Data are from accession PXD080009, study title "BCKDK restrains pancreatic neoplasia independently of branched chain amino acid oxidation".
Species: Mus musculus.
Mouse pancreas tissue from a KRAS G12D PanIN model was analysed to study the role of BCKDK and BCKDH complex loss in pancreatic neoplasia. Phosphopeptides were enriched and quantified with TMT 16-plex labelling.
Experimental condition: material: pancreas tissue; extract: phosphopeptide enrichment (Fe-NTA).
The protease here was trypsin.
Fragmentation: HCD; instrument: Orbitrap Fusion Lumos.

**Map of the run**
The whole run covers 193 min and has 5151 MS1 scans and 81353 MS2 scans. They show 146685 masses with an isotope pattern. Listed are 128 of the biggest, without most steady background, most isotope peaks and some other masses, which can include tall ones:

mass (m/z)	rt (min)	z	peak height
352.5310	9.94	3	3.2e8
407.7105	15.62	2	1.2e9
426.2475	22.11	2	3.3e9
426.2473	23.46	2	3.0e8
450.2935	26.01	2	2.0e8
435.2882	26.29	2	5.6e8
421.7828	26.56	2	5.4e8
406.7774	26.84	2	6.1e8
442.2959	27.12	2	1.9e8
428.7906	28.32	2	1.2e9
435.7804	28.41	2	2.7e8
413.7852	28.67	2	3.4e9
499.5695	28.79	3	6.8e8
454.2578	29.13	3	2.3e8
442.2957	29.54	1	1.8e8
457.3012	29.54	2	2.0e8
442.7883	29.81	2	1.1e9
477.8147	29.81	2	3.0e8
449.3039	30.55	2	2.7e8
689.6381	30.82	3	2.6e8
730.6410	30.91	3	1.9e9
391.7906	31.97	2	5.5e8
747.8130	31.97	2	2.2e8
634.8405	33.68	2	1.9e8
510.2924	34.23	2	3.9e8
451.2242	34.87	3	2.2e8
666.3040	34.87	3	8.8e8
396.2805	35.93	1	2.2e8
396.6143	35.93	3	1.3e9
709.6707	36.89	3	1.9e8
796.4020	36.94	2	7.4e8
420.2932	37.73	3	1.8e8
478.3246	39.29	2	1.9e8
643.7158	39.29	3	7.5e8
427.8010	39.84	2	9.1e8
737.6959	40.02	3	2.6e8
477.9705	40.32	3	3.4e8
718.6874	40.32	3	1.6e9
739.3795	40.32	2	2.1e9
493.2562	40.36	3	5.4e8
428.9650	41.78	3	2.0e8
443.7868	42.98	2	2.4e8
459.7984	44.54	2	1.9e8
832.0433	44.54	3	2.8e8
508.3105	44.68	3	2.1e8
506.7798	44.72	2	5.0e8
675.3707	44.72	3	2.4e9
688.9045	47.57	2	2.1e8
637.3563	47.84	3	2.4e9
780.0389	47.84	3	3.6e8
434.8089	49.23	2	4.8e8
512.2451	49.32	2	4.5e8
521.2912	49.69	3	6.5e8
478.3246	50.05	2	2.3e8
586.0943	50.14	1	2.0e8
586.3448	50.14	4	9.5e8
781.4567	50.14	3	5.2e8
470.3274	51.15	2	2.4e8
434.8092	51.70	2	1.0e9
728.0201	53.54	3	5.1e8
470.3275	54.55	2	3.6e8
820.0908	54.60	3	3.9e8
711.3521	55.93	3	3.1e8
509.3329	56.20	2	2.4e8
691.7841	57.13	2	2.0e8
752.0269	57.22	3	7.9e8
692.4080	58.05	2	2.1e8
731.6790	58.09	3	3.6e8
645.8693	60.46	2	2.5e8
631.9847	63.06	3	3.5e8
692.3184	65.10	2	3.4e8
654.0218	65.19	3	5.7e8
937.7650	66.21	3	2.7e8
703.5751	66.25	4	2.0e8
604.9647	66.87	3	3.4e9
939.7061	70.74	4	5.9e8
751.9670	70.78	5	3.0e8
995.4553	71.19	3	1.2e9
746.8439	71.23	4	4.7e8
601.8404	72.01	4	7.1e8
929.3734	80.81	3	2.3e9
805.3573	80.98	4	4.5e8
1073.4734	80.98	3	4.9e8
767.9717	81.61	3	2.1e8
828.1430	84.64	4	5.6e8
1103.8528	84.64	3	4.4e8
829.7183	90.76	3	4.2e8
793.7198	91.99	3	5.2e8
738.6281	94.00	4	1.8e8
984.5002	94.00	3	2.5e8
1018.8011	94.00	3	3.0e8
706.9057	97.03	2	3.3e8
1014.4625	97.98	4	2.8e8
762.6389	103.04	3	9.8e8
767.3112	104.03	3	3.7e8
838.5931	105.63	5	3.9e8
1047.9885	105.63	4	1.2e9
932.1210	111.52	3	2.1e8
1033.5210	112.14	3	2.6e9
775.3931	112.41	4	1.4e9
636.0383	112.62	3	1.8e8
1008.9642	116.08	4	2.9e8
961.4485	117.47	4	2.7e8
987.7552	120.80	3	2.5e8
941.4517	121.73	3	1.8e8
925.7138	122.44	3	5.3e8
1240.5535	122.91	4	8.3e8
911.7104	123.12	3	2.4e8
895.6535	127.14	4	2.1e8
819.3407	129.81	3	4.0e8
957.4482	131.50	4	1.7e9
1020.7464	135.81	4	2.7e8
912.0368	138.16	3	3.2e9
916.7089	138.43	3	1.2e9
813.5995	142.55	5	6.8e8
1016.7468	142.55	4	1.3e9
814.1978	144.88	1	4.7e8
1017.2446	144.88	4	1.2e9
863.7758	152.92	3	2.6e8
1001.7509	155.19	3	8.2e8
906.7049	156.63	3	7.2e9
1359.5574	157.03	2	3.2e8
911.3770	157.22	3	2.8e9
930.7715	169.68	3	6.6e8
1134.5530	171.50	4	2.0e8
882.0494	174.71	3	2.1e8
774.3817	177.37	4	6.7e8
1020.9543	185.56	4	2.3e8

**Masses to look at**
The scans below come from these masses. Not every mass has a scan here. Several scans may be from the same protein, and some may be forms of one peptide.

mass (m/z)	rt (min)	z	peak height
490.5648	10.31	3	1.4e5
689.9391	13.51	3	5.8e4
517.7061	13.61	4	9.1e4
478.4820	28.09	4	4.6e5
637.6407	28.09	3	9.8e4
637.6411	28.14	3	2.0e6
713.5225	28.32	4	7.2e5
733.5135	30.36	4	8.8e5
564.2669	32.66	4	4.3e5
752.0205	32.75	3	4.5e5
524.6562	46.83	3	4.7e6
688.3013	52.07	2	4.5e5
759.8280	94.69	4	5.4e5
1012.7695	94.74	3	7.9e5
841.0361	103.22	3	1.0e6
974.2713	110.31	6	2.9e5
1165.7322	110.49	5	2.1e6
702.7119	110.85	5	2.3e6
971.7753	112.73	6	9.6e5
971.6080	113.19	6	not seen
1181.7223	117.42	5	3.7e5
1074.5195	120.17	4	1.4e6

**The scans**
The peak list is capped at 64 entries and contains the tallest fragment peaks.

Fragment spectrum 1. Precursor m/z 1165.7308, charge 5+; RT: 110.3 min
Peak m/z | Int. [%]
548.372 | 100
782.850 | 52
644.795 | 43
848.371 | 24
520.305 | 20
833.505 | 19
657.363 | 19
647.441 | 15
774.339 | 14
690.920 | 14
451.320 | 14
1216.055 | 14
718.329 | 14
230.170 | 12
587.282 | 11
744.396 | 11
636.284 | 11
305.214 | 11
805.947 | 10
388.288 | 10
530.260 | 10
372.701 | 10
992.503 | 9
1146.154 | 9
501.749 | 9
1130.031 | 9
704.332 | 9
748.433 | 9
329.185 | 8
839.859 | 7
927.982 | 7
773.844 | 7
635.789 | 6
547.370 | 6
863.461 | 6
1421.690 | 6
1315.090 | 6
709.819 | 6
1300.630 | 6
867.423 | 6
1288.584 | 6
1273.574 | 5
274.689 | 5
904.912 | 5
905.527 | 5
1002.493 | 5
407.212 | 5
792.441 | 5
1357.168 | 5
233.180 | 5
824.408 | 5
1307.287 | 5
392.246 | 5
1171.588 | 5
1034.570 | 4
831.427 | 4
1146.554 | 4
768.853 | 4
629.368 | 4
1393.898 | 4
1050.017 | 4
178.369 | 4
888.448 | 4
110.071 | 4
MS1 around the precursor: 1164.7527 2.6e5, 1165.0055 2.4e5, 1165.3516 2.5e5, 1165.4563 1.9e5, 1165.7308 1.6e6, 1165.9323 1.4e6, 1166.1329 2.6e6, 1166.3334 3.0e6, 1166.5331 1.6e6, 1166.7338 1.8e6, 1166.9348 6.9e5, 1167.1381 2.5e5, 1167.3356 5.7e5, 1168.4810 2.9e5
Best hit: (tmtpro)-SQHSSGNGNDFEMITK(tmtpro)EELEQQT(ph)DGDC(cam)DEEDDDK(tmtpro)DGEVPK(tmtpro)
Certainty: 99%
Close rivals: n/a
Ion assignments:
- imm. H, 110.071
- y2++, 274.689
- tag ion, 305.214
- b3++, 329.185
- b4++, 372.701
- b1+, 392.246
- b5-H2O++, 407.212
- y1+, 451.320
- b7++, 501.749
- b2+, 520.305
- b8++, 530.260
- y2+, 548.372
- b9++, 587.282
- a3+, 629.368
- b10-H2O++, 635.789
- b10-NH3++, 636.284
- b10++, 644.795
- y3+, 647.441
- b3+, 657.363
- y7++, 690.920
- b11-NH3++, 709.819
- b11++, 718.329
- b4+, 744.396
- y8++, 748.433
- b12-H2O++, 773.844
- b12-NH3++, 774.339
- b12++, 782.850
- internal-TK(tmtpro)EE, 792.441
- y9++, 805.947
- b17+++, 824.408
- b5+, 831.427
- y5+, 833.505
- b13-NH3++, 839.859
- b13++, 848.371
- y10++, 863.461
- b18+++, 867.423
- b6+, 888.448
- b14++, 904.912
- y11++, 927.982
- y12++, 992.503
- b7+, 1002.493
- y13++, 1050.017
- y14++, 1130.031
- b16++, 1171.588
- y16++, 1216.055
- y17++, 1273.574
- b10+, 1288.584
- b18++, 1300.630
- y18-H3PO4++, 1315.090
- b19++, 1357.168
- b20++, 1421.690

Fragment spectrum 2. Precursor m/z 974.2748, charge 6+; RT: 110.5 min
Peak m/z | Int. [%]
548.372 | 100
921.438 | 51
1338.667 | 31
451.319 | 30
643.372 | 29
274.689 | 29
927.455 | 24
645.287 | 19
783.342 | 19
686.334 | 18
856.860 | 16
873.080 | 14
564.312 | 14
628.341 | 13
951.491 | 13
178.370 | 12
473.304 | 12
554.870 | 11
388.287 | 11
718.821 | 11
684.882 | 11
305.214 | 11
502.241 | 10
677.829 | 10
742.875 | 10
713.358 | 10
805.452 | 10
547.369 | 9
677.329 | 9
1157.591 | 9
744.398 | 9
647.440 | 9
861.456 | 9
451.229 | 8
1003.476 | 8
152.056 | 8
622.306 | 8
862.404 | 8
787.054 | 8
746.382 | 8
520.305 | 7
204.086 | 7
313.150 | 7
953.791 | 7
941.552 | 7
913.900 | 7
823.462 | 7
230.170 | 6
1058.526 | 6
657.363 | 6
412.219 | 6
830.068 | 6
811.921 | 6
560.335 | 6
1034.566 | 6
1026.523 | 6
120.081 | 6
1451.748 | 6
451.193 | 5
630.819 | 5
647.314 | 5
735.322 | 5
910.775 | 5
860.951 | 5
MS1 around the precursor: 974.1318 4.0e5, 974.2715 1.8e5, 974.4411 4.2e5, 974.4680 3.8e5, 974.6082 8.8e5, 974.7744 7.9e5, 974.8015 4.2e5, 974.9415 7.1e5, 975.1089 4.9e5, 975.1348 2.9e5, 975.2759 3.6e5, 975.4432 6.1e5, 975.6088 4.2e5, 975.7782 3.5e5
Best hit: (tmtpro)-SQHSS(ph)GNGNDFEM(ox)ITK(tmtpro)EELEQQTDGDC(cam)DEEDDDK(tmtpro)DGEVPK(tmtpro)
Certainty: 25%
Close rivals: (tmtpro)-SQHSSGNGNDFEM(ox)ITK(tmtpro)EELEQQT(ph)DGDC(cam)DEEDDDK(tmtpro)DGEVPK(tmtpro) 15%; (tmtpro)-SQHSSGNGNDFEM(ox)IT(ph)K(tmtpro)EELEQQTDGDC(cam)DEEDDDK(tmtpro)DGEVPK(tmtpro) 15%
The peaks do not settle the modification site.
Ion assignments, assuming the first:
- imm. F, 120.081
- y2++, 274.689
- tag ion, 305.214
- y1+, 451.319
- b2+, 520.305
- y2+, 548.372
- y3+, 647.440
- b3+, 657.363
- b4+, 744.398

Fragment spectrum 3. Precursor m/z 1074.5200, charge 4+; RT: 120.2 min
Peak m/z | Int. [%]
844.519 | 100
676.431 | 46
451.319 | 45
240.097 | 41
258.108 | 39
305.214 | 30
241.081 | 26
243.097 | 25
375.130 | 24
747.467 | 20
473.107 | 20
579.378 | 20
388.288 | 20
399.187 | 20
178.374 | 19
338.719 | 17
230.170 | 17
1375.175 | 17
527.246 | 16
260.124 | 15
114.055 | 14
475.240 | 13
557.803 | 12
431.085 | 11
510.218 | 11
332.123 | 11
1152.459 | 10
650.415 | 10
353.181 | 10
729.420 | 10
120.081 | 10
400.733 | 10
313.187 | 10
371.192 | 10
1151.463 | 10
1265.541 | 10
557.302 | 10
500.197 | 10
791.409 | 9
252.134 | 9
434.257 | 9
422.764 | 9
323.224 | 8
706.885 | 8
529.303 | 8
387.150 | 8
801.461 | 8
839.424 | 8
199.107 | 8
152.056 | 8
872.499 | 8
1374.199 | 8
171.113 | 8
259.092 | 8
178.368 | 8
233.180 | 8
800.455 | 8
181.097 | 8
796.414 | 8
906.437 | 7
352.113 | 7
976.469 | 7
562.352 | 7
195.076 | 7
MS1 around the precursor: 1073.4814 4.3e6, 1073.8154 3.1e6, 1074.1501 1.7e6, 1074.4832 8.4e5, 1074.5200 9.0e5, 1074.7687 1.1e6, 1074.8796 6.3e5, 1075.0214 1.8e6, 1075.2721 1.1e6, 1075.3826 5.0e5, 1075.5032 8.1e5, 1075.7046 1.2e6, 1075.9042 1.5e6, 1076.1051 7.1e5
Best hit: (ac)-AEQEPT(ph)AEQLAQIAAENEEDEHSVNYK(tmtpro)PPAQK(tmtpro)
Certainty: 50%
Close rivals: (ac)-AEQEPTAEQLAQIAAENEEDEHS(ph)VNYK(tmtpro)PPAQK(tmtpro) 25%; (ac)-AEQEPTAEQLAQIAAENEEDEHSVNY(ph)K(tmtpro)PPAQK(tmtpro) 10%
The peaks do not settle the modification site.
Ion assignments, assuming the first:
- b1+, 114.055
- b2+, 243.097
- tag ion, 305.214
- internal-QLA, 313.187
- internal-EQL-H2O, 353.181
- internal-EQL, 371.192
- internal-EQE, 387.150
- y5++, 422.764
- y1+, 451.319
- b4+, 500.197
- y2-NH3+, 562.352
- y2+, 579.378
- y3+, 650.415
- y4+, 747.467
- y5+, 844.519
- y19-NH3++, 1374.199

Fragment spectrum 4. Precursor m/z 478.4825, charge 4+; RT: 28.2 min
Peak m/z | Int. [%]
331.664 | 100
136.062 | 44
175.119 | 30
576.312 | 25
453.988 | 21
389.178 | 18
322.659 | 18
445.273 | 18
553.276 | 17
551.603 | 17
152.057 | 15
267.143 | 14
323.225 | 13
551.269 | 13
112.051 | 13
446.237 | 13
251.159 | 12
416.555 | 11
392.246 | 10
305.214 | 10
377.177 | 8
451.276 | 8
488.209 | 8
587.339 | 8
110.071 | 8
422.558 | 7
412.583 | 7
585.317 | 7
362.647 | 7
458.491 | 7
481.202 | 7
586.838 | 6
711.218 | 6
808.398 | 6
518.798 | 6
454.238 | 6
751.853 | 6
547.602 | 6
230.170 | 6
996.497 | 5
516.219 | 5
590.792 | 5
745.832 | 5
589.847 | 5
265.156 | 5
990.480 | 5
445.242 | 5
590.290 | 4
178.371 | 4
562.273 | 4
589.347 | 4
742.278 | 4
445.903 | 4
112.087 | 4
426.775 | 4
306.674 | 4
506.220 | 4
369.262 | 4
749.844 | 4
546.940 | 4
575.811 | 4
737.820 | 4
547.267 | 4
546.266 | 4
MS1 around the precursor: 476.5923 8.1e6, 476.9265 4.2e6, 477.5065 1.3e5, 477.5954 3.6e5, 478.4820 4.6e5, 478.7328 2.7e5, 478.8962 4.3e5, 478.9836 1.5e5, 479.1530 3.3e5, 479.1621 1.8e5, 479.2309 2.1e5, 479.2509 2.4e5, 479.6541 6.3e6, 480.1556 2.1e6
Best hit: (tmtpro)-K(tmtpro)DS(ph)DDERSDR
Certainty: 99%
Close rivals: n/a
Ion assignments:
- imm. R-NH3, 112.087
- y1+, 175.119
- y4++, 267.143
- tag ion, 305.214
- y5-H2O++, 322.659
- y5++, 331.664
- b1++, 369.262
- y3+, 377.177
- y6++, 389.178
- b2++, 426.775
- p-H3PO4++++, 453.988
- p-H3PO4++++ isotope, 454.238
- y8-H3PO4++, 481.202
- internal-DERS, 488.209
- b4-H3PO4++, 518.798
- b5-H3PO4++, 576.312

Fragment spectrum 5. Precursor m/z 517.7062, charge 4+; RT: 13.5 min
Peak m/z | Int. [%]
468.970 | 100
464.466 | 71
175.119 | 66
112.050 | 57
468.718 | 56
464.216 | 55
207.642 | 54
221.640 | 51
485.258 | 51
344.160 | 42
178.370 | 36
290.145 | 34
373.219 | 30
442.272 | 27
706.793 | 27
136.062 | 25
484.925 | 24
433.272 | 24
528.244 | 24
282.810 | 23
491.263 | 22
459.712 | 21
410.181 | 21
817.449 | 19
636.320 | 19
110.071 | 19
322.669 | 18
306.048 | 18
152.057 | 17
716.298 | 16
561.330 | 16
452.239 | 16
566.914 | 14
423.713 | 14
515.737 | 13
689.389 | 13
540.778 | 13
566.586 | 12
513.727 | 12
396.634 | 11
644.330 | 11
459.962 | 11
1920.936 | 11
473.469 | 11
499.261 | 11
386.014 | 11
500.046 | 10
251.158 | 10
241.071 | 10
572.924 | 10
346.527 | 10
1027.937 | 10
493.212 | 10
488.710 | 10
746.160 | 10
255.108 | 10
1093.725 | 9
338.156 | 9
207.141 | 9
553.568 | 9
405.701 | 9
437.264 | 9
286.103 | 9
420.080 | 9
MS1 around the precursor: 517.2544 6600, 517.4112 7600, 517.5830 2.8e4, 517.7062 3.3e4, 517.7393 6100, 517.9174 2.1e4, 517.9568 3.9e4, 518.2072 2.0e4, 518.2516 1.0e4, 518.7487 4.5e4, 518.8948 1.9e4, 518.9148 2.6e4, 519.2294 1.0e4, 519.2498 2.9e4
Best hit: (tmtpro)-HSDT(ph)DS(ph)DRREDDR
Certainty: 95%
Close rivals: n/a
Ion assignments:
- imm. H, 110.071
- y1+, 175.119
- b1++, 221.640
- y6+++, 282.810
- y2+, 290.145
- b3++, 322.669
- y6++, 423.713
- b1+, 442.272
- p-H3PO4++++, 493.212
- y8-H3PO4++, 515.737
- b3+, 644.330

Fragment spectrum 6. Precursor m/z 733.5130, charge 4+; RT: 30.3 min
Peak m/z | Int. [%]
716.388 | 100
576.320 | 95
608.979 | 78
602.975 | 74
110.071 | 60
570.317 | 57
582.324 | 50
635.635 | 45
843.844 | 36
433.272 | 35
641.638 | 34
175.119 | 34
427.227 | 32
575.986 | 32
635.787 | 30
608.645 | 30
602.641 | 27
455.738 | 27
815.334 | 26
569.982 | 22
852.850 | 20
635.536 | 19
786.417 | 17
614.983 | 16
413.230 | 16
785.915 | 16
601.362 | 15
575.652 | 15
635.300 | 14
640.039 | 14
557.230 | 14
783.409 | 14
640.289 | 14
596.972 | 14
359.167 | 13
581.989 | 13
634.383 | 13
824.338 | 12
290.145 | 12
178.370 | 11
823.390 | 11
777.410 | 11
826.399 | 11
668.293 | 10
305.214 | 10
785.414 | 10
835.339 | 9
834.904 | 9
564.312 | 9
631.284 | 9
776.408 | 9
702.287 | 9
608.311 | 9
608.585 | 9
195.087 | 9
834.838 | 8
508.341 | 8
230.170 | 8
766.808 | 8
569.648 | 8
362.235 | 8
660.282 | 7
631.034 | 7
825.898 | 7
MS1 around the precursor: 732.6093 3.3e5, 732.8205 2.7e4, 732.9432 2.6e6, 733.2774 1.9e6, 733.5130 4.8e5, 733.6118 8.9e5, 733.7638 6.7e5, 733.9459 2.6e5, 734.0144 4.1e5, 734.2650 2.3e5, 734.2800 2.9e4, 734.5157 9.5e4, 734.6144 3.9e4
Best hit: (tmtpro)-GAPADHGPEGS(ph)GGERHS(ph)DT(ph)DS(ph)DR
Certainty: 65%
Close rivals: n/a
Ion assignments:
- imm. H, 110.071
- y1+, 175.119
- y2+, 290.145
- tag ion, 305.214
- y3-H3PO4+, 359.167
- b1+, 362.235
- b6++, 427.227
- b2+, 433.272
- b7++, 455.738
- b4+, 601.362
- b5+, 716.388

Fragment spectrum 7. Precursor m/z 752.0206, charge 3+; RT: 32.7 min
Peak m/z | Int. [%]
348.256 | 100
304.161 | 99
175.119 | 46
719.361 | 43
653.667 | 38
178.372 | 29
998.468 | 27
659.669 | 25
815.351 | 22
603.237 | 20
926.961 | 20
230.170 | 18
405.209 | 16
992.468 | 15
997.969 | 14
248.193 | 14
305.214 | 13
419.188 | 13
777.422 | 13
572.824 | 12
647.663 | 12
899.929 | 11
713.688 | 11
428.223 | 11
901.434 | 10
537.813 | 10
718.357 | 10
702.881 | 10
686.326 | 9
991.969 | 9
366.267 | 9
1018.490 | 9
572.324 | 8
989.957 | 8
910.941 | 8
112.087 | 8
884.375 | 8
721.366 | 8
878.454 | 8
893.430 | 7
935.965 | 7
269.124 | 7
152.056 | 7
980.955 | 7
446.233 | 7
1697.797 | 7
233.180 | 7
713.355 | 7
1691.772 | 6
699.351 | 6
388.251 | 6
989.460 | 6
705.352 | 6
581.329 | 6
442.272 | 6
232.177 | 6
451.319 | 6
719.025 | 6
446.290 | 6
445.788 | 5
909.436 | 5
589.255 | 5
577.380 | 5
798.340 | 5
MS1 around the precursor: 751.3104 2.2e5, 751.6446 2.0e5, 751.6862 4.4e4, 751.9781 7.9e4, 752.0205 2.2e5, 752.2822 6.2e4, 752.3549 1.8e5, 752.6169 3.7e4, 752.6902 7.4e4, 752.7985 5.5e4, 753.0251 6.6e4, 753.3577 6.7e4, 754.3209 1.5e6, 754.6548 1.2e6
Best hit: (tmtpro)-GETEERK(tmtpro)DS(ph)DDER
Certainty: 90%
Close rivals: n/a
Ion assignments:
- imm. R-NH3, 112.087
- y1+, 175.119
- y2+, 304.161
- tag ion, 305.214
- y3+, 419.188
- y5-H3PO4+, 603.237
- y9-H3PO4++, 718.357
- p-H3PO4+++, 719.361
- b4+, 721.366
- b8++, 777.422
- b10-H2O++, 909.436
- b11-H3PO4++, 926.961

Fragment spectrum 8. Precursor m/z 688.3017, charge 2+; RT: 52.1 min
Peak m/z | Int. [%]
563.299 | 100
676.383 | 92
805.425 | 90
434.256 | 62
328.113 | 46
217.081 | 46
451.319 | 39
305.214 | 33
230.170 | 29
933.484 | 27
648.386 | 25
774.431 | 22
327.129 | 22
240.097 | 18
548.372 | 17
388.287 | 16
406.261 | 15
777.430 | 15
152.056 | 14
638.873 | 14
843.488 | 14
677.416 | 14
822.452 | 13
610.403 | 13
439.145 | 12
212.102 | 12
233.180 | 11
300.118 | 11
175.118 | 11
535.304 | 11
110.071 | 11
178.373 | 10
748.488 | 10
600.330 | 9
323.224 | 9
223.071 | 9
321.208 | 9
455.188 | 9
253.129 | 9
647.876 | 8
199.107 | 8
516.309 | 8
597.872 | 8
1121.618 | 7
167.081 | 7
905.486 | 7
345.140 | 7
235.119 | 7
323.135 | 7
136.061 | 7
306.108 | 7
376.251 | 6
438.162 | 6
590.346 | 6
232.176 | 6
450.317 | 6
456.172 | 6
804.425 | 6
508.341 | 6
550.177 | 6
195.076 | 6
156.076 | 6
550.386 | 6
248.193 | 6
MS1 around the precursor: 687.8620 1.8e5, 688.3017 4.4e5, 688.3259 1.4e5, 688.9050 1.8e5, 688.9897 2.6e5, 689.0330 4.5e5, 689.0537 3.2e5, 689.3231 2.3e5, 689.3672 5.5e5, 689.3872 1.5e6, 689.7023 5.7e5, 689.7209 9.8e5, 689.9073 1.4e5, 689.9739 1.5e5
Best hit: (tmtpro)-EELEQQT(ph)D
Certainty: 99%
Close rivals: n/a
Ion assignments:
- y2-H3PO4+, 217.081
- tag ion, 305.214
- y3-H3PO4+, 345.140
- a1+, 406.261
- b1+, 434.256
- a2+, 535.304
- b2+, 563.299
- a3+, 648.386
- b3+, 676.383
- a4+, 777.430
- b4+, 805.425
- a5+, 905.486
- b5+, 933.484

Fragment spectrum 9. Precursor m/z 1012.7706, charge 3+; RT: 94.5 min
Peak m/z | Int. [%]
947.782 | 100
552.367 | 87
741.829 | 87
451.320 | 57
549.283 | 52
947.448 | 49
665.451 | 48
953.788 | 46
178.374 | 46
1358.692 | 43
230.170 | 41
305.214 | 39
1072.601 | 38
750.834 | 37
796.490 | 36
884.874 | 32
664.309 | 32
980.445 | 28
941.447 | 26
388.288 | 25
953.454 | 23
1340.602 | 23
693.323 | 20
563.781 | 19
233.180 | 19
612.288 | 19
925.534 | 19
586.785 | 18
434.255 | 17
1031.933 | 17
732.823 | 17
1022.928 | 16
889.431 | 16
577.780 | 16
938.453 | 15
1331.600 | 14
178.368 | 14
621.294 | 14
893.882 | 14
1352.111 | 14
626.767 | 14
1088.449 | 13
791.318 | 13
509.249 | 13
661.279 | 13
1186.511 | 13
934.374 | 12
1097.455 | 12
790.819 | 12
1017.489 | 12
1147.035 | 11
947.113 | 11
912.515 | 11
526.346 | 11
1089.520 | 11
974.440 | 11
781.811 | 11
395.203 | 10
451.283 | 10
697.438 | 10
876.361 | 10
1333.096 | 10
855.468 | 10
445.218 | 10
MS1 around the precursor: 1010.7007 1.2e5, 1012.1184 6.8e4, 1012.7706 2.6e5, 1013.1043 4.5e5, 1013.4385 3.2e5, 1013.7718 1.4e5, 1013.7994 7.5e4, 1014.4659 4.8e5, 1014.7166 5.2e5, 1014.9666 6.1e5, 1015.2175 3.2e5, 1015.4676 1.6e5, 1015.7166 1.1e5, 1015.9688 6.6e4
Best hit: (tmtpro)-EDDRS(ph)QHS(ph)SGNGNDFEMITK(tmtpro) isolated at M+1
Certainty: 55%
Close rivals: (tmtpro)-EDDRS(ph)QHSS(ph)GNGNDFEMITK(tmtpro) isolated at M+1 40%
The peaks do not settle the modification site.
Ion assignments, assuming the first:
- tag ion, 305.214
- b1+, 434.255
- b5-H3PO4++, 445.218
- y1+, 451.320
- b6-H3PO4++, 509.249
- b2+, 549.283
- y2+, 552.367
- b7-H3PO4++, 577.780
- b7++, 626.767
- b8-H3PO4++, 661.279
- b3+, 664.309
- y3+, 665.451
- y4+, 796.490
- b5-H3PO4+, 889.431
- y5+, 925.534
- b6-H3PO4+, 1017.489
- y6+, 1072.601
- b6-H2O+, 1097.455
- y17++, 1186.511
- y9+, 1358.692

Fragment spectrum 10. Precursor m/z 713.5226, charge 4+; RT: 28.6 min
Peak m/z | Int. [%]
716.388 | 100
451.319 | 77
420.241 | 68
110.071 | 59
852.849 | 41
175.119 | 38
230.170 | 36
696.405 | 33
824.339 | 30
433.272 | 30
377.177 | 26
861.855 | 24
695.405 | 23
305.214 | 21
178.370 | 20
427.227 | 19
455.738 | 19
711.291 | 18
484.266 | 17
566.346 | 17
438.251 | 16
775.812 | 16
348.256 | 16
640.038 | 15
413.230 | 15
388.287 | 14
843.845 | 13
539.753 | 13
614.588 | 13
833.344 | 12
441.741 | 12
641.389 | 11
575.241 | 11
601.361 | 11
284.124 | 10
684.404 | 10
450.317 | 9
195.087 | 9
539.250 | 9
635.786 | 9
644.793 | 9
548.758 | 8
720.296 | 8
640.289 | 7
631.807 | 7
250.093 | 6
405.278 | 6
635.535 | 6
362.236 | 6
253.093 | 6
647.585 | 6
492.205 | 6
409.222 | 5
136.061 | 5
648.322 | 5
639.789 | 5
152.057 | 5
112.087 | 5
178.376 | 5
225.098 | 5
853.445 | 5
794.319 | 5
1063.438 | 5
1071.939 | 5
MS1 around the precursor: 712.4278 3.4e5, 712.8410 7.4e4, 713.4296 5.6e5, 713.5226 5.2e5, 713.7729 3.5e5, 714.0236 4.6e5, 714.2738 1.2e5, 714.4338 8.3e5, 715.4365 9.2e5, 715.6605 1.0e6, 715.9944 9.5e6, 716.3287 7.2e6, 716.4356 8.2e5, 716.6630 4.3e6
Best hit: (tmtpro)-GAPADHGPEGS(ph)GGERHS(ph)DT(ph)DSDR
Certainty: 90%
Close rivals: n/a
Ion assignments:
- imm. H, 110.071
- imm. R-NH3, 112.087
- y1+, 175.119
- internal-PAD, 284.124
- tag ion, 305.214
- b1+, 362.236
- y3+, 377.177
- a2+, 405.278
- b6++, 427.227
- b2+, 433.272
- b7++, 455.738
- y4+, 492.205
- y5-H3PO4+, 575.241
- b4+, 601.361
- b11-H3PO4++, 631.807
- b5+, 716.388
- b6+, 853.445

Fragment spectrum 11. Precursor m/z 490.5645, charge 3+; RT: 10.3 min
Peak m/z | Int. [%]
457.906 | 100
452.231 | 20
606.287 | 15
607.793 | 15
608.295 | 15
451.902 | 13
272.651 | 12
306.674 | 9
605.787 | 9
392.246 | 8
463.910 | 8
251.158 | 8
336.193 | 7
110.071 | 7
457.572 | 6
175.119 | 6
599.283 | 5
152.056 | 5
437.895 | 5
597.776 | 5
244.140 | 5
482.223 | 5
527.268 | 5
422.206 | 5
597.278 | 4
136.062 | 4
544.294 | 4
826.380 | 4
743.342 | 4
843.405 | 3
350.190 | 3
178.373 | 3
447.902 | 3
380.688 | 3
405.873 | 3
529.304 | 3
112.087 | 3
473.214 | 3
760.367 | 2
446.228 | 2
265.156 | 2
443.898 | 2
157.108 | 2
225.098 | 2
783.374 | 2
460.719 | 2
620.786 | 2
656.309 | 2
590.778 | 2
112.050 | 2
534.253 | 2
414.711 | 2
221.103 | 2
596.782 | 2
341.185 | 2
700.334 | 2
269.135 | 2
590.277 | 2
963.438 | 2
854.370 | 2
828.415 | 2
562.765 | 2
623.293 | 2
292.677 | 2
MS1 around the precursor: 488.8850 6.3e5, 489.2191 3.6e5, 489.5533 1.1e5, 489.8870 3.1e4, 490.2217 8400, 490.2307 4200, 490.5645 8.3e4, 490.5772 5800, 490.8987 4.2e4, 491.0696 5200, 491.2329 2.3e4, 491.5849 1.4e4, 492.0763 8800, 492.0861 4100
Best hit: no peptide assigned

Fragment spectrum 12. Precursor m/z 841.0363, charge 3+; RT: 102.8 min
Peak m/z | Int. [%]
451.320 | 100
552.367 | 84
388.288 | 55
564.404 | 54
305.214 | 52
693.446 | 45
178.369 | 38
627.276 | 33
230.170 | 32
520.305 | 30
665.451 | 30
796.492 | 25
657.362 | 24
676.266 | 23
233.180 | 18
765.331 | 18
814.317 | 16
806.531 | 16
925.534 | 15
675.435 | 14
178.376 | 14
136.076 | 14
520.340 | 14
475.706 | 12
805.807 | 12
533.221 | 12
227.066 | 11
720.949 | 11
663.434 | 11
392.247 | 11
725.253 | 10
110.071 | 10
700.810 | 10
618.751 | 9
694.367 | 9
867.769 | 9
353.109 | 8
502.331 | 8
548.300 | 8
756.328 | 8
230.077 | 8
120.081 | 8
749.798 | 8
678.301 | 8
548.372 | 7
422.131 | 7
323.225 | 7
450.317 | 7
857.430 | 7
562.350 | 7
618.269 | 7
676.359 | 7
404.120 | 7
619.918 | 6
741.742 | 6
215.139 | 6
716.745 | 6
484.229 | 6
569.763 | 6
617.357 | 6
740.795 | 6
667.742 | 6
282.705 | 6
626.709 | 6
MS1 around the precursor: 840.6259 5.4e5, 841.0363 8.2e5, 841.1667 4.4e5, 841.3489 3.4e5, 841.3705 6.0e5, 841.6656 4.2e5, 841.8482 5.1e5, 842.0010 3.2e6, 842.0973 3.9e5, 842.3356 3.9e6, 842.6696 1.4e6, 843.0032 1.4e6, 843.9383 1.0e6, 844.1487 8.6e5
Relative to scan 1, the neutral mass is about 3303.53 Da lighter. Recurring here: that scan's b1+, b2+, b3+ and y1+.
Best hit: (tmtpro)-SQHS(ph)S(ph)GN(deam)GNDFEMITK(tmtpro)
Certainty: 85%
Close rivals: n/a
Ion assignments:
- imm. H, 110.071
- imm. F, 120.081
- internal-GN(deam)G, 230.077
- tag ion, 305.214
- b1+, 392.247
- y1+, 451.320
- b6-H3PO4++, 475.706
- b2+, 520.305
- b7-H3PO4++, 533.221
- y2+, 552.367
- b9-H3PO4++, 618.751
- b3+, 657.362
- y3+, 665.451
- b9++, 667.742
- b10-H3PO4++, 676.266
- b10-NH3++, 716.745
- b10++, 725.253
- b11-H3PO4++, 749.798
- y4+, 796.492
- b12-H3PO4++, 814.317
- y5+, 925.534

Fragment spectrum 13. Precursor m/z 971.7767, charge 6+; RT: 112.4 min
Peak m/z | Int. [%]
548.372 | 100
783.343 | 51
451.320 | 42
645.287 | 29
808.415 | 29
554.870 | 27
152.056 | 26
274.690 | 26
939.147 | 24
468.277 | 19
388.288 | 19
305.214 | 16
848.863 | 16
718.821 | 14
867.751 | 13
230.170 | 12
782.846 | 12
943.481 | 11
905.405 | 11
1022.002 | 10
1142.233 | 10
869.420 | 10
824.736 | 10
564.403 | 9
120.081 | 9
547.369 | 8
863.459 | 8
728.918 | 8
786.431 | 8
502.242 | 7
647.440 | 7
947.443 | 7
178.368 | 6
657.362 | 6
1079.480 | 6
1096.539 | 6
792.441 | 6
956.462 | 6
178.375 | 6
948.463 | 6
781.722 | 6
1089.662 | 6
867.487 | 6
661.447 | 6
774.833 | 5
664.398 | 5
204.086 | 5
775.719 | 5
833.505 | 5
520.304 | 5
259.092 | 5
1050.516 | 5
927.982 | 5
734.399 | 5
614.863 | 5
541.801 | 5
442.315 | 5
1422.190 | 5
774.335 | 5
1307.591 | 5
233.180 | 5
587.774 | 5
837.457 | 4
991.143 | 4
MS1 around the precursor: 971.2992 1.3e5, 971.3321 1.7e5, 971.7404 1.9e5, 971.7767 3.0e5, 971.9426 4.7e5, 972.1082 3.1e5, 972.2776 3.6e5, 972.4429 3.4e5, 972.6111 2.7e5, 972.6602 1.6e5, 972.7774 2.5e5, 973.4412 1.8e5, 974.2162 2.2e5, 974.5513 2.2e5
Compared with scan 1, the neutral mass is about 1.00 Da heavier. Recurring here: that scan's b3+, y1+, y2+, y2++, y3+, y5+, y10++ and y11++. Shifted by that mass, divided by the ion's charge: scan 1's b7++ to 502.242, b9++ to 587.774, b10++ to 645.287, b11++ to 718.821, b12++ to 783.343.
Best hit: (tmtpro)-SQHSSGN(deam)GNDFEMIT(ph)K(tmtpro)EELEQQTDGDC(cam)DEEDDDK(tmtpro)DGEVPK(tmtpro)
Certainty: 85%
Close rivals: n/a
Ion assignments:
- imm. F, 120.081
- internal-EE, 259.092
- y2++, 274.690
- tag ion, 305.214
- y1+, 451.320
- b7++, 502.242
- b2+, 520.304
- y2+, 548.372
- b9++, 587.774
- b10++, 645.287
- y3+, 647.440
- b3+, 657.362
- b11++, 718.821
- internal-K(tmtpro)DGE, 734.399
- b12-H2O++, 774.335
- b12-NH3++, 774.833
- b12++, 783.343
- y5+, 833.505
- b13++, 848.863
- y10++, 863.459
- b14++, 905.405
- y11++, 927.982

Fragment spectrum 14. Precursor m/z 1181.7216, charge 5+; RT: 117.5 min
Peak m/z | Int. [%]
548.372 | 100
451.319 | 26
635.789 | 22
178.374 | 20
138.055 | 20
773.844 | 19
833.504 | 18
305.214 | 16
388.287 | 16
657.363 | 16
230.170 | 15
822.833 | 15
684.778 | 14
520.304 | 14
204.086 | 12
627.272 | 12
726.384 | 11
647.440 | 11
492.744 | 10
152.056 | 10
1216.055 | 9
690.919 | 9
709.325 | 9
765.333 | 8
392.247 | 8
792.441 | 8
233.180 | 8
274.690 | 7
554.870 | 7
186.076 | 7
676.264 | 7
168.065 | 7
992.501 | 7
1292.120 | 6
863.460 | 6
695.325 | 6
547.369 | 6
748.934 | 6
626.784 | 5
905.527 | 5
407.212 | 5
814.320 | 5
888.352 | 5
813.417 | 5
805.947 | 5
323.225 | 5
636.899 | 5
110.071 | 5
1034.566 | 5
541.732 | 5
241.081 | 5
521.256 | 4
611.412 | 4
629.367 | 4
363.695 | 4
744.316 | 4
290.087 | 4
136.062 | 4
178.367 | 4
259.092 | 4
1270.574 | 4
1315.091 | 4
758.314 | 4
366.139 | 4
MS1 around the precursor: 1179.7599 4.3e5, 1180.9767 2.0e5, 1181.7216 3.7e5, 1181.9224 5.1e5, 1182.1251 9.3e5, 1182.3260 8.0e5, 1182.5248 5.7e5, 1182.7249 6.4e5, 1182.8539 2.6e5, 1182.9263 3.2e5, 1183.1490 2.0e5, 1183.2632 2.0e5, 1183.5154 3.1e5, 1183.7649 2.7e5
Relative to scan 1, this peptide measures about 79.95 Da heavier. Shared peaks include scan 1's y2++, y3+, y5+, y7++, y9++, y10++, y12++ and y16++. Moved by the same mass, divided by the ion's charge: scan 1's b7++ to 541.732, b10++ to 684.778, b11++ to 758.314, b12++ to 822.833, b13++ to 888.352.
Best hit: (tmtpro)-SQHS(ph)SGNGNDFEMITK(tmtpro)EELEQQT(ph)DGDC(cam)DEEDDDK(tmtpro)DGEVPK(tmtpro)
Certainty: 60%
Close rivals: (tmtpro)-SQHS(ph)SGNGNDFEMIT(ph)K(tmtpro)EELEQQTDGDC(cam)DEEDDDK(tmtpro)DGEVPK(tmtpro) 30%; (tmtpro)-SQHSS(ph)GNGNDFEMITK(tmtpro)EELEQQT(ph)DGDC(cam)DEEDDDK(tmtpro)DGEVPK(tmtpro) 5%
The peaks do not settle the modification site.
Ion assignments, assuming the first:
- imm. H, 110.071
- internal-EE-H2O, 241.081
- internal-EE, 259.092
- y2++, 274.690
- tag ion, 305.214
- b4-H3PO4++, 363.695
- b1+, 392.247
- b5-H3PO4++, 407.212
- y1+, 451.319
- b7-H3PO4++, 492.744
- b2+, 520.304
- b8-H3PO4++, 521.256
- b7++, 541.732
- y2+, 548.372
- a3+, 629.367
- b10-H3PO4++, 635.789
- y3+, 647.440
- b3+, 657.363
- b10-NH3++, 676.264
- b10++, 684.778
- y7++, 690.919
- b11-H3PO4++, 709.325
- b4-H3PO4+, 726.384
- b11++, 758.314
- b12-H3PO4++, 773.844
- internal-TK(tmtpro)EE, 792.441
- y9++, 805.947
- b5-H3PO4+, 813.417
- b12-NH3++, 814.320
- b12++, 822.833
- y5+, 833.504
- y10++, 863.460
- b13++, 888.352
- y12++, 992.501
- y16++, 1216.055
- b10-H3PO4+, 1270.574
- y18-H3PO4++, 1315.091

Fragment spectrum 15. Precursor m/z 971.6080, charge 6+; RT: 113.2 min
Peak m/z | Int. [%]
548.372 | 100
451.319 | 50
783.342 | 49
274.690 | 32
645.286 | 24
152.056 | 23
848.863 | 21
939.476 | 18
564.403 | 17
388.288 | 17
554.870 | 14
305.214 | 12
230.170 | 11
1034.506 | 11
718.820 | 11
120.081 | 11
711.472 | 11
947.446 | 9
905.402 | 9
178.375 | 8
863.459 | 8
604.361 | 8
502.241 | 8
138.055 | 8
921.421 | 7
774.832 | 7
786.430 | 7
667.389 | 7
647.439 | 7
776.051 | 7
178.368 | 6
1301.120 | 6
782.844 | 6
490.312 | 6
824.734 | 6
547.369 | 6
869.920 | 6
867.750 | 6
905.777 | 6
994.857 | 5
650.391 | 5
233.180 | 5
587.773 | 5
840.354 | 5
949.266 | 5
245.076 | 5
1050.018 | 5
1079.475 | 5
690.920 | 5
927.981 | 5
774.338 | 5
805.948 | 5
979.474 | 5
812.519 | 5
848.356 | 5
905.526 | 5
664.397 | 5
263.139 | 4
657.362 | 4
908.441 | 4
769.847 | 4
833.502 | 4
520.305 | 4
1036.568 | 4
Best hit: (tmtpro)-SQHSSGNGNDFEMITK(tmtpro)EELEQQT(ph)DGDC(cam)DEEDDDK(tmtpro)DGEVPK(tmtpro)
Certainty: 35%
Close rivals: (tmtpro)-SQHSSGNGNDFEMIT(ph)K(tmtpro)EELEQQTDGDC(cam)DEEDDDK(tmtpro)DGEVPK(tmtpro) 30%; (tmtpro)-SQHS(ph)SGNGNDFEMITK(tmtpro)EELEQQTDGDC(cam)DEEDDDK(tmtpro)DGEVPK(tmtpro) 10%; (tmtpro)-SQHSS(ph)GNGNDFEMITK(tmtpro)EELEQQTDGDC(cam)DEEDDDK(tmtpro)DGEVPK(tmtpro) 10%
The peaks do not settle the modification site.
Ion assignments, assuming the first:
- imm. F, 120.081
- y2++, 274.690
- tag ion, 305.214
- y1+, 451.319
- b2+, 520.305
- y2+, 548.372
- y3+, 647.439
- b3+, 657.362
- y7++, 690.920
- b12-NH3++, 774.338
- b12++, 782.844
- y9++, 805.948
- y5+, 833.502
- y10++, 863.459
- y11++, 927.981
- y13++, 1050.018

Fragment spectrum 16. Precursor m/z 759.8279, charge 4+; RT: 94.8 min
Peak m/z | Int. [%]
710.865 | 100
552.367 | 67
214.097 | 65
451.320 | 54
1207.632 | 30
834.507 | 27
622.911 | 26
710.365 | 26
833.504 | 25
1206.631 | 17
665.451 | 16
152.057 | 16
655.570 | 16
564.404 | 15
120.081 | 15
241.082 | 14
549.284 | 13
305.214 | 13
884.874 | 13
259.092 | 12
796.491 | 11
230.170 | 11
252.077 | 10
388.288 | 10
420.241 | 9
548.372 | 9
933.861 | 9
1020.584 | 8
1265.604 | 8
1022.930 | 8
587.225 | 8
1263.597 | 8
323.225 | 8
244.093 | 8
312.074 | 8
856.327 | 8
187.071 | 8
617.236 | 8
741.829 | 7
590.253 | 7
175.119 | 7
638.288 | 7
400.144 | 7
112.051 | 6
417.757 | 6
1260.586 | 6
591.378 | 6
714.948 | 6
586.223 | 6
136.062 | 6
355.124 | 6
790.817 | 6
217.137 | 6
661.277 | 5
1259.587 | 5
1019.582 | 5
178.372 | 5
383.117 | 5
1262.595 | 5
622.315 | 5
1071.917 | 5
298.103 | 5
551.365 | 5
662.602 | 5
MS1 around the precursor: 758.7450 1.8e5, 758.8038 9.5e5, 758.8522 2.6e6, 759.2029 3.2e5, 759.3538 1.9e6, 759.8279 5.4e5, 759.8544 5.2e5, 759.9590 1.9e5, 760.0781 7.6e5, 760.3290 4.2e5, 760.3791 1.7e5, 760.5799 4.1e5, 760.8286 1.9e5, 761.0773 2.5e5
Compared with scan 12, this peptide measures about 515.20 Da heavier. Recurring here: that scan's y1+, y2+, y3+ and y4+.
Best hit: (tmtpro)-EDDRS(ph)QHS(ph)SGN(deam)GNDFEMITK(tmtpro)
Certainty: 75%
Close rivals: n/a
Ion assignments:
- imm. F, 120.081
- tag ion, 305.214
- y1+, 451.320
- b2+, 549.284
- y2+, 552.367
- b14+++, 655.570
- b8-H3PO4++, 661.277
- y3+, 665.451
- b11-H3PO4++, 790.817
- y4+, 796.491
- b14-H3PO4++, 933.861
- b16-H3PO4++, 1071.917

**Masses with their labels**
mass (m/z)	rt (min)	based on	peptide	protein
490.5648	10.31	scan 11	unlabelled	-
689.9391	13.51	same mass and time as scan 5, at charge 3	(tmtpro)-HSDT(ph)DS(ph)DRREDDR	Sec62
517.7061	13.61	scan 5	(tmtpro)-HSDT(ph)DS(ph)DRREDDR	Sec62
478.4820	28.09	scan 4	(tmtpro)-K(tmtpro)DS(ph)DDERSDR	Gapvd1
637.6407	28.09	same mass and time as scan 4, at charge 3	(tmtpro)-K(tmtpro)DS(ph)DDERSDR	Gapvd1
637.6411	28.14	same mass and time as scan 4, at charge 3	(tmtpro)-K(tmtpro)DS(ph)DDERSDR	Gapvd1
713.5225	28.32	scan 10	(tmtpro)-GAPADHGPEGS(ph)GGERHS(ph)DT(ph)DSDR	Sec62
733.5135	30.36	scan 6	(tmtpro)-GAPADHGPEGS(ph)GGERHS(ph)DT(ph)DS(ph)DR (uncertain)	Sec62, if the peptide is right
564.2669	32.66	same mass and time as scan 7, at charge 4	(tmtpro)-GETEERK(tmtpro)DS(ph)DDER	Gapvd1
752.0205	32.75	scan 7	(tmtpro)-GETEERK(tmtpro)DS(ph)DDER	Gapvd1
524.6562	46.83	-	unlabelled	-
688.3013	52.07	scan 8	(tmtpro)-EELEQQT(ph)D	Sec62
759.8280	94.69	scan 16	(tmtpro)-EDDRS(ph)QHS(ph)SGN(deam)GNDFEMITK(tmtpro) (uncertain)	Sec62, if the peptide is right
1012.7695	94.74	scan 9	(tmtpro)-EDDRS(ph)QHS(ph)SGNGNDFEMITK(tmtpro) isolated at M+1 (site uncertain)	Sec62
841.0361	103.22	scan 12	(tmtpro)-SQHS(ph)S(ph)GN(deam)GNDFEMITK(tmtpro)	Sec62
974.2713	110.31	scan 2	(tmtpro)-SQHSS(ph)GNGNDFEM(ox)ITK(tmtpro)EELEQQTDGDC(cam)DEEDDDK(tmtpro)DGEVPK(tmtpro) (only a guess)	Sec62, if the peptide is right
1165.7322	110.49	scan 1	(tmtpro)-SQHSSGNGNDFEMITK(tmtpro)EELEQQT(ph)DGDC(cam)DEEDDDK(tmtpro)DGEVPK(tmtpro)	Sec62
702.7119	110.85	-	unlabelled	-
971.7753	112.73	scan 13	(tmtpro)-SQHSSGN(deam)GNDFEMIT(ph)K(tmtpro)EELEQQTDGDC(cam)DEEDDDK(tmtpro)DGEVPK(tmtpro)	Sec62
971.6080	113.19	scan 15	(tmtpro)-SQHSSGNGNDFEMITK(tmtpro)EELEQQT(ph)DGDC(cam)DEEDDDK(tmtpro)DGEVPK(tmtpro) (site uncertain)	Sec62
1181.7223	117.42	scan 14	(tmtpro)-SQHS(ph)SGNGNDFEMITK(tmtpro)EELEQQT(ph)DGDC(cam)DEEDDDK(tmtpro)DGEVPK(tmtpro) (site uncertain)	Sec62
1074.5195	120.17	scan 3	(ac)-AEQEPT(ph)AEQLAQIAAENEEDEHSVNYK(tmtpro)PPAQK(tmtpro) (site uncertain)	Arhgdia

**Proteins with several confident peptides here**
- Scans 1, 5, 8, 9, 10, 12, 13, 14 and 15: 6 peptides of Translocation protein SEC62 (Sec62, Q8BU14). These scans cover residues 325-392 of its 398 residues. Scans 2, 6 and 16 may belong here too.
- Scans 4 and 7: 2 peptides of GTPase-activating protein and VPS9 domain-containing protein 1 (Gapvd1, Q6PAR5). These scans cover residues 956-971 of its 1458 residues.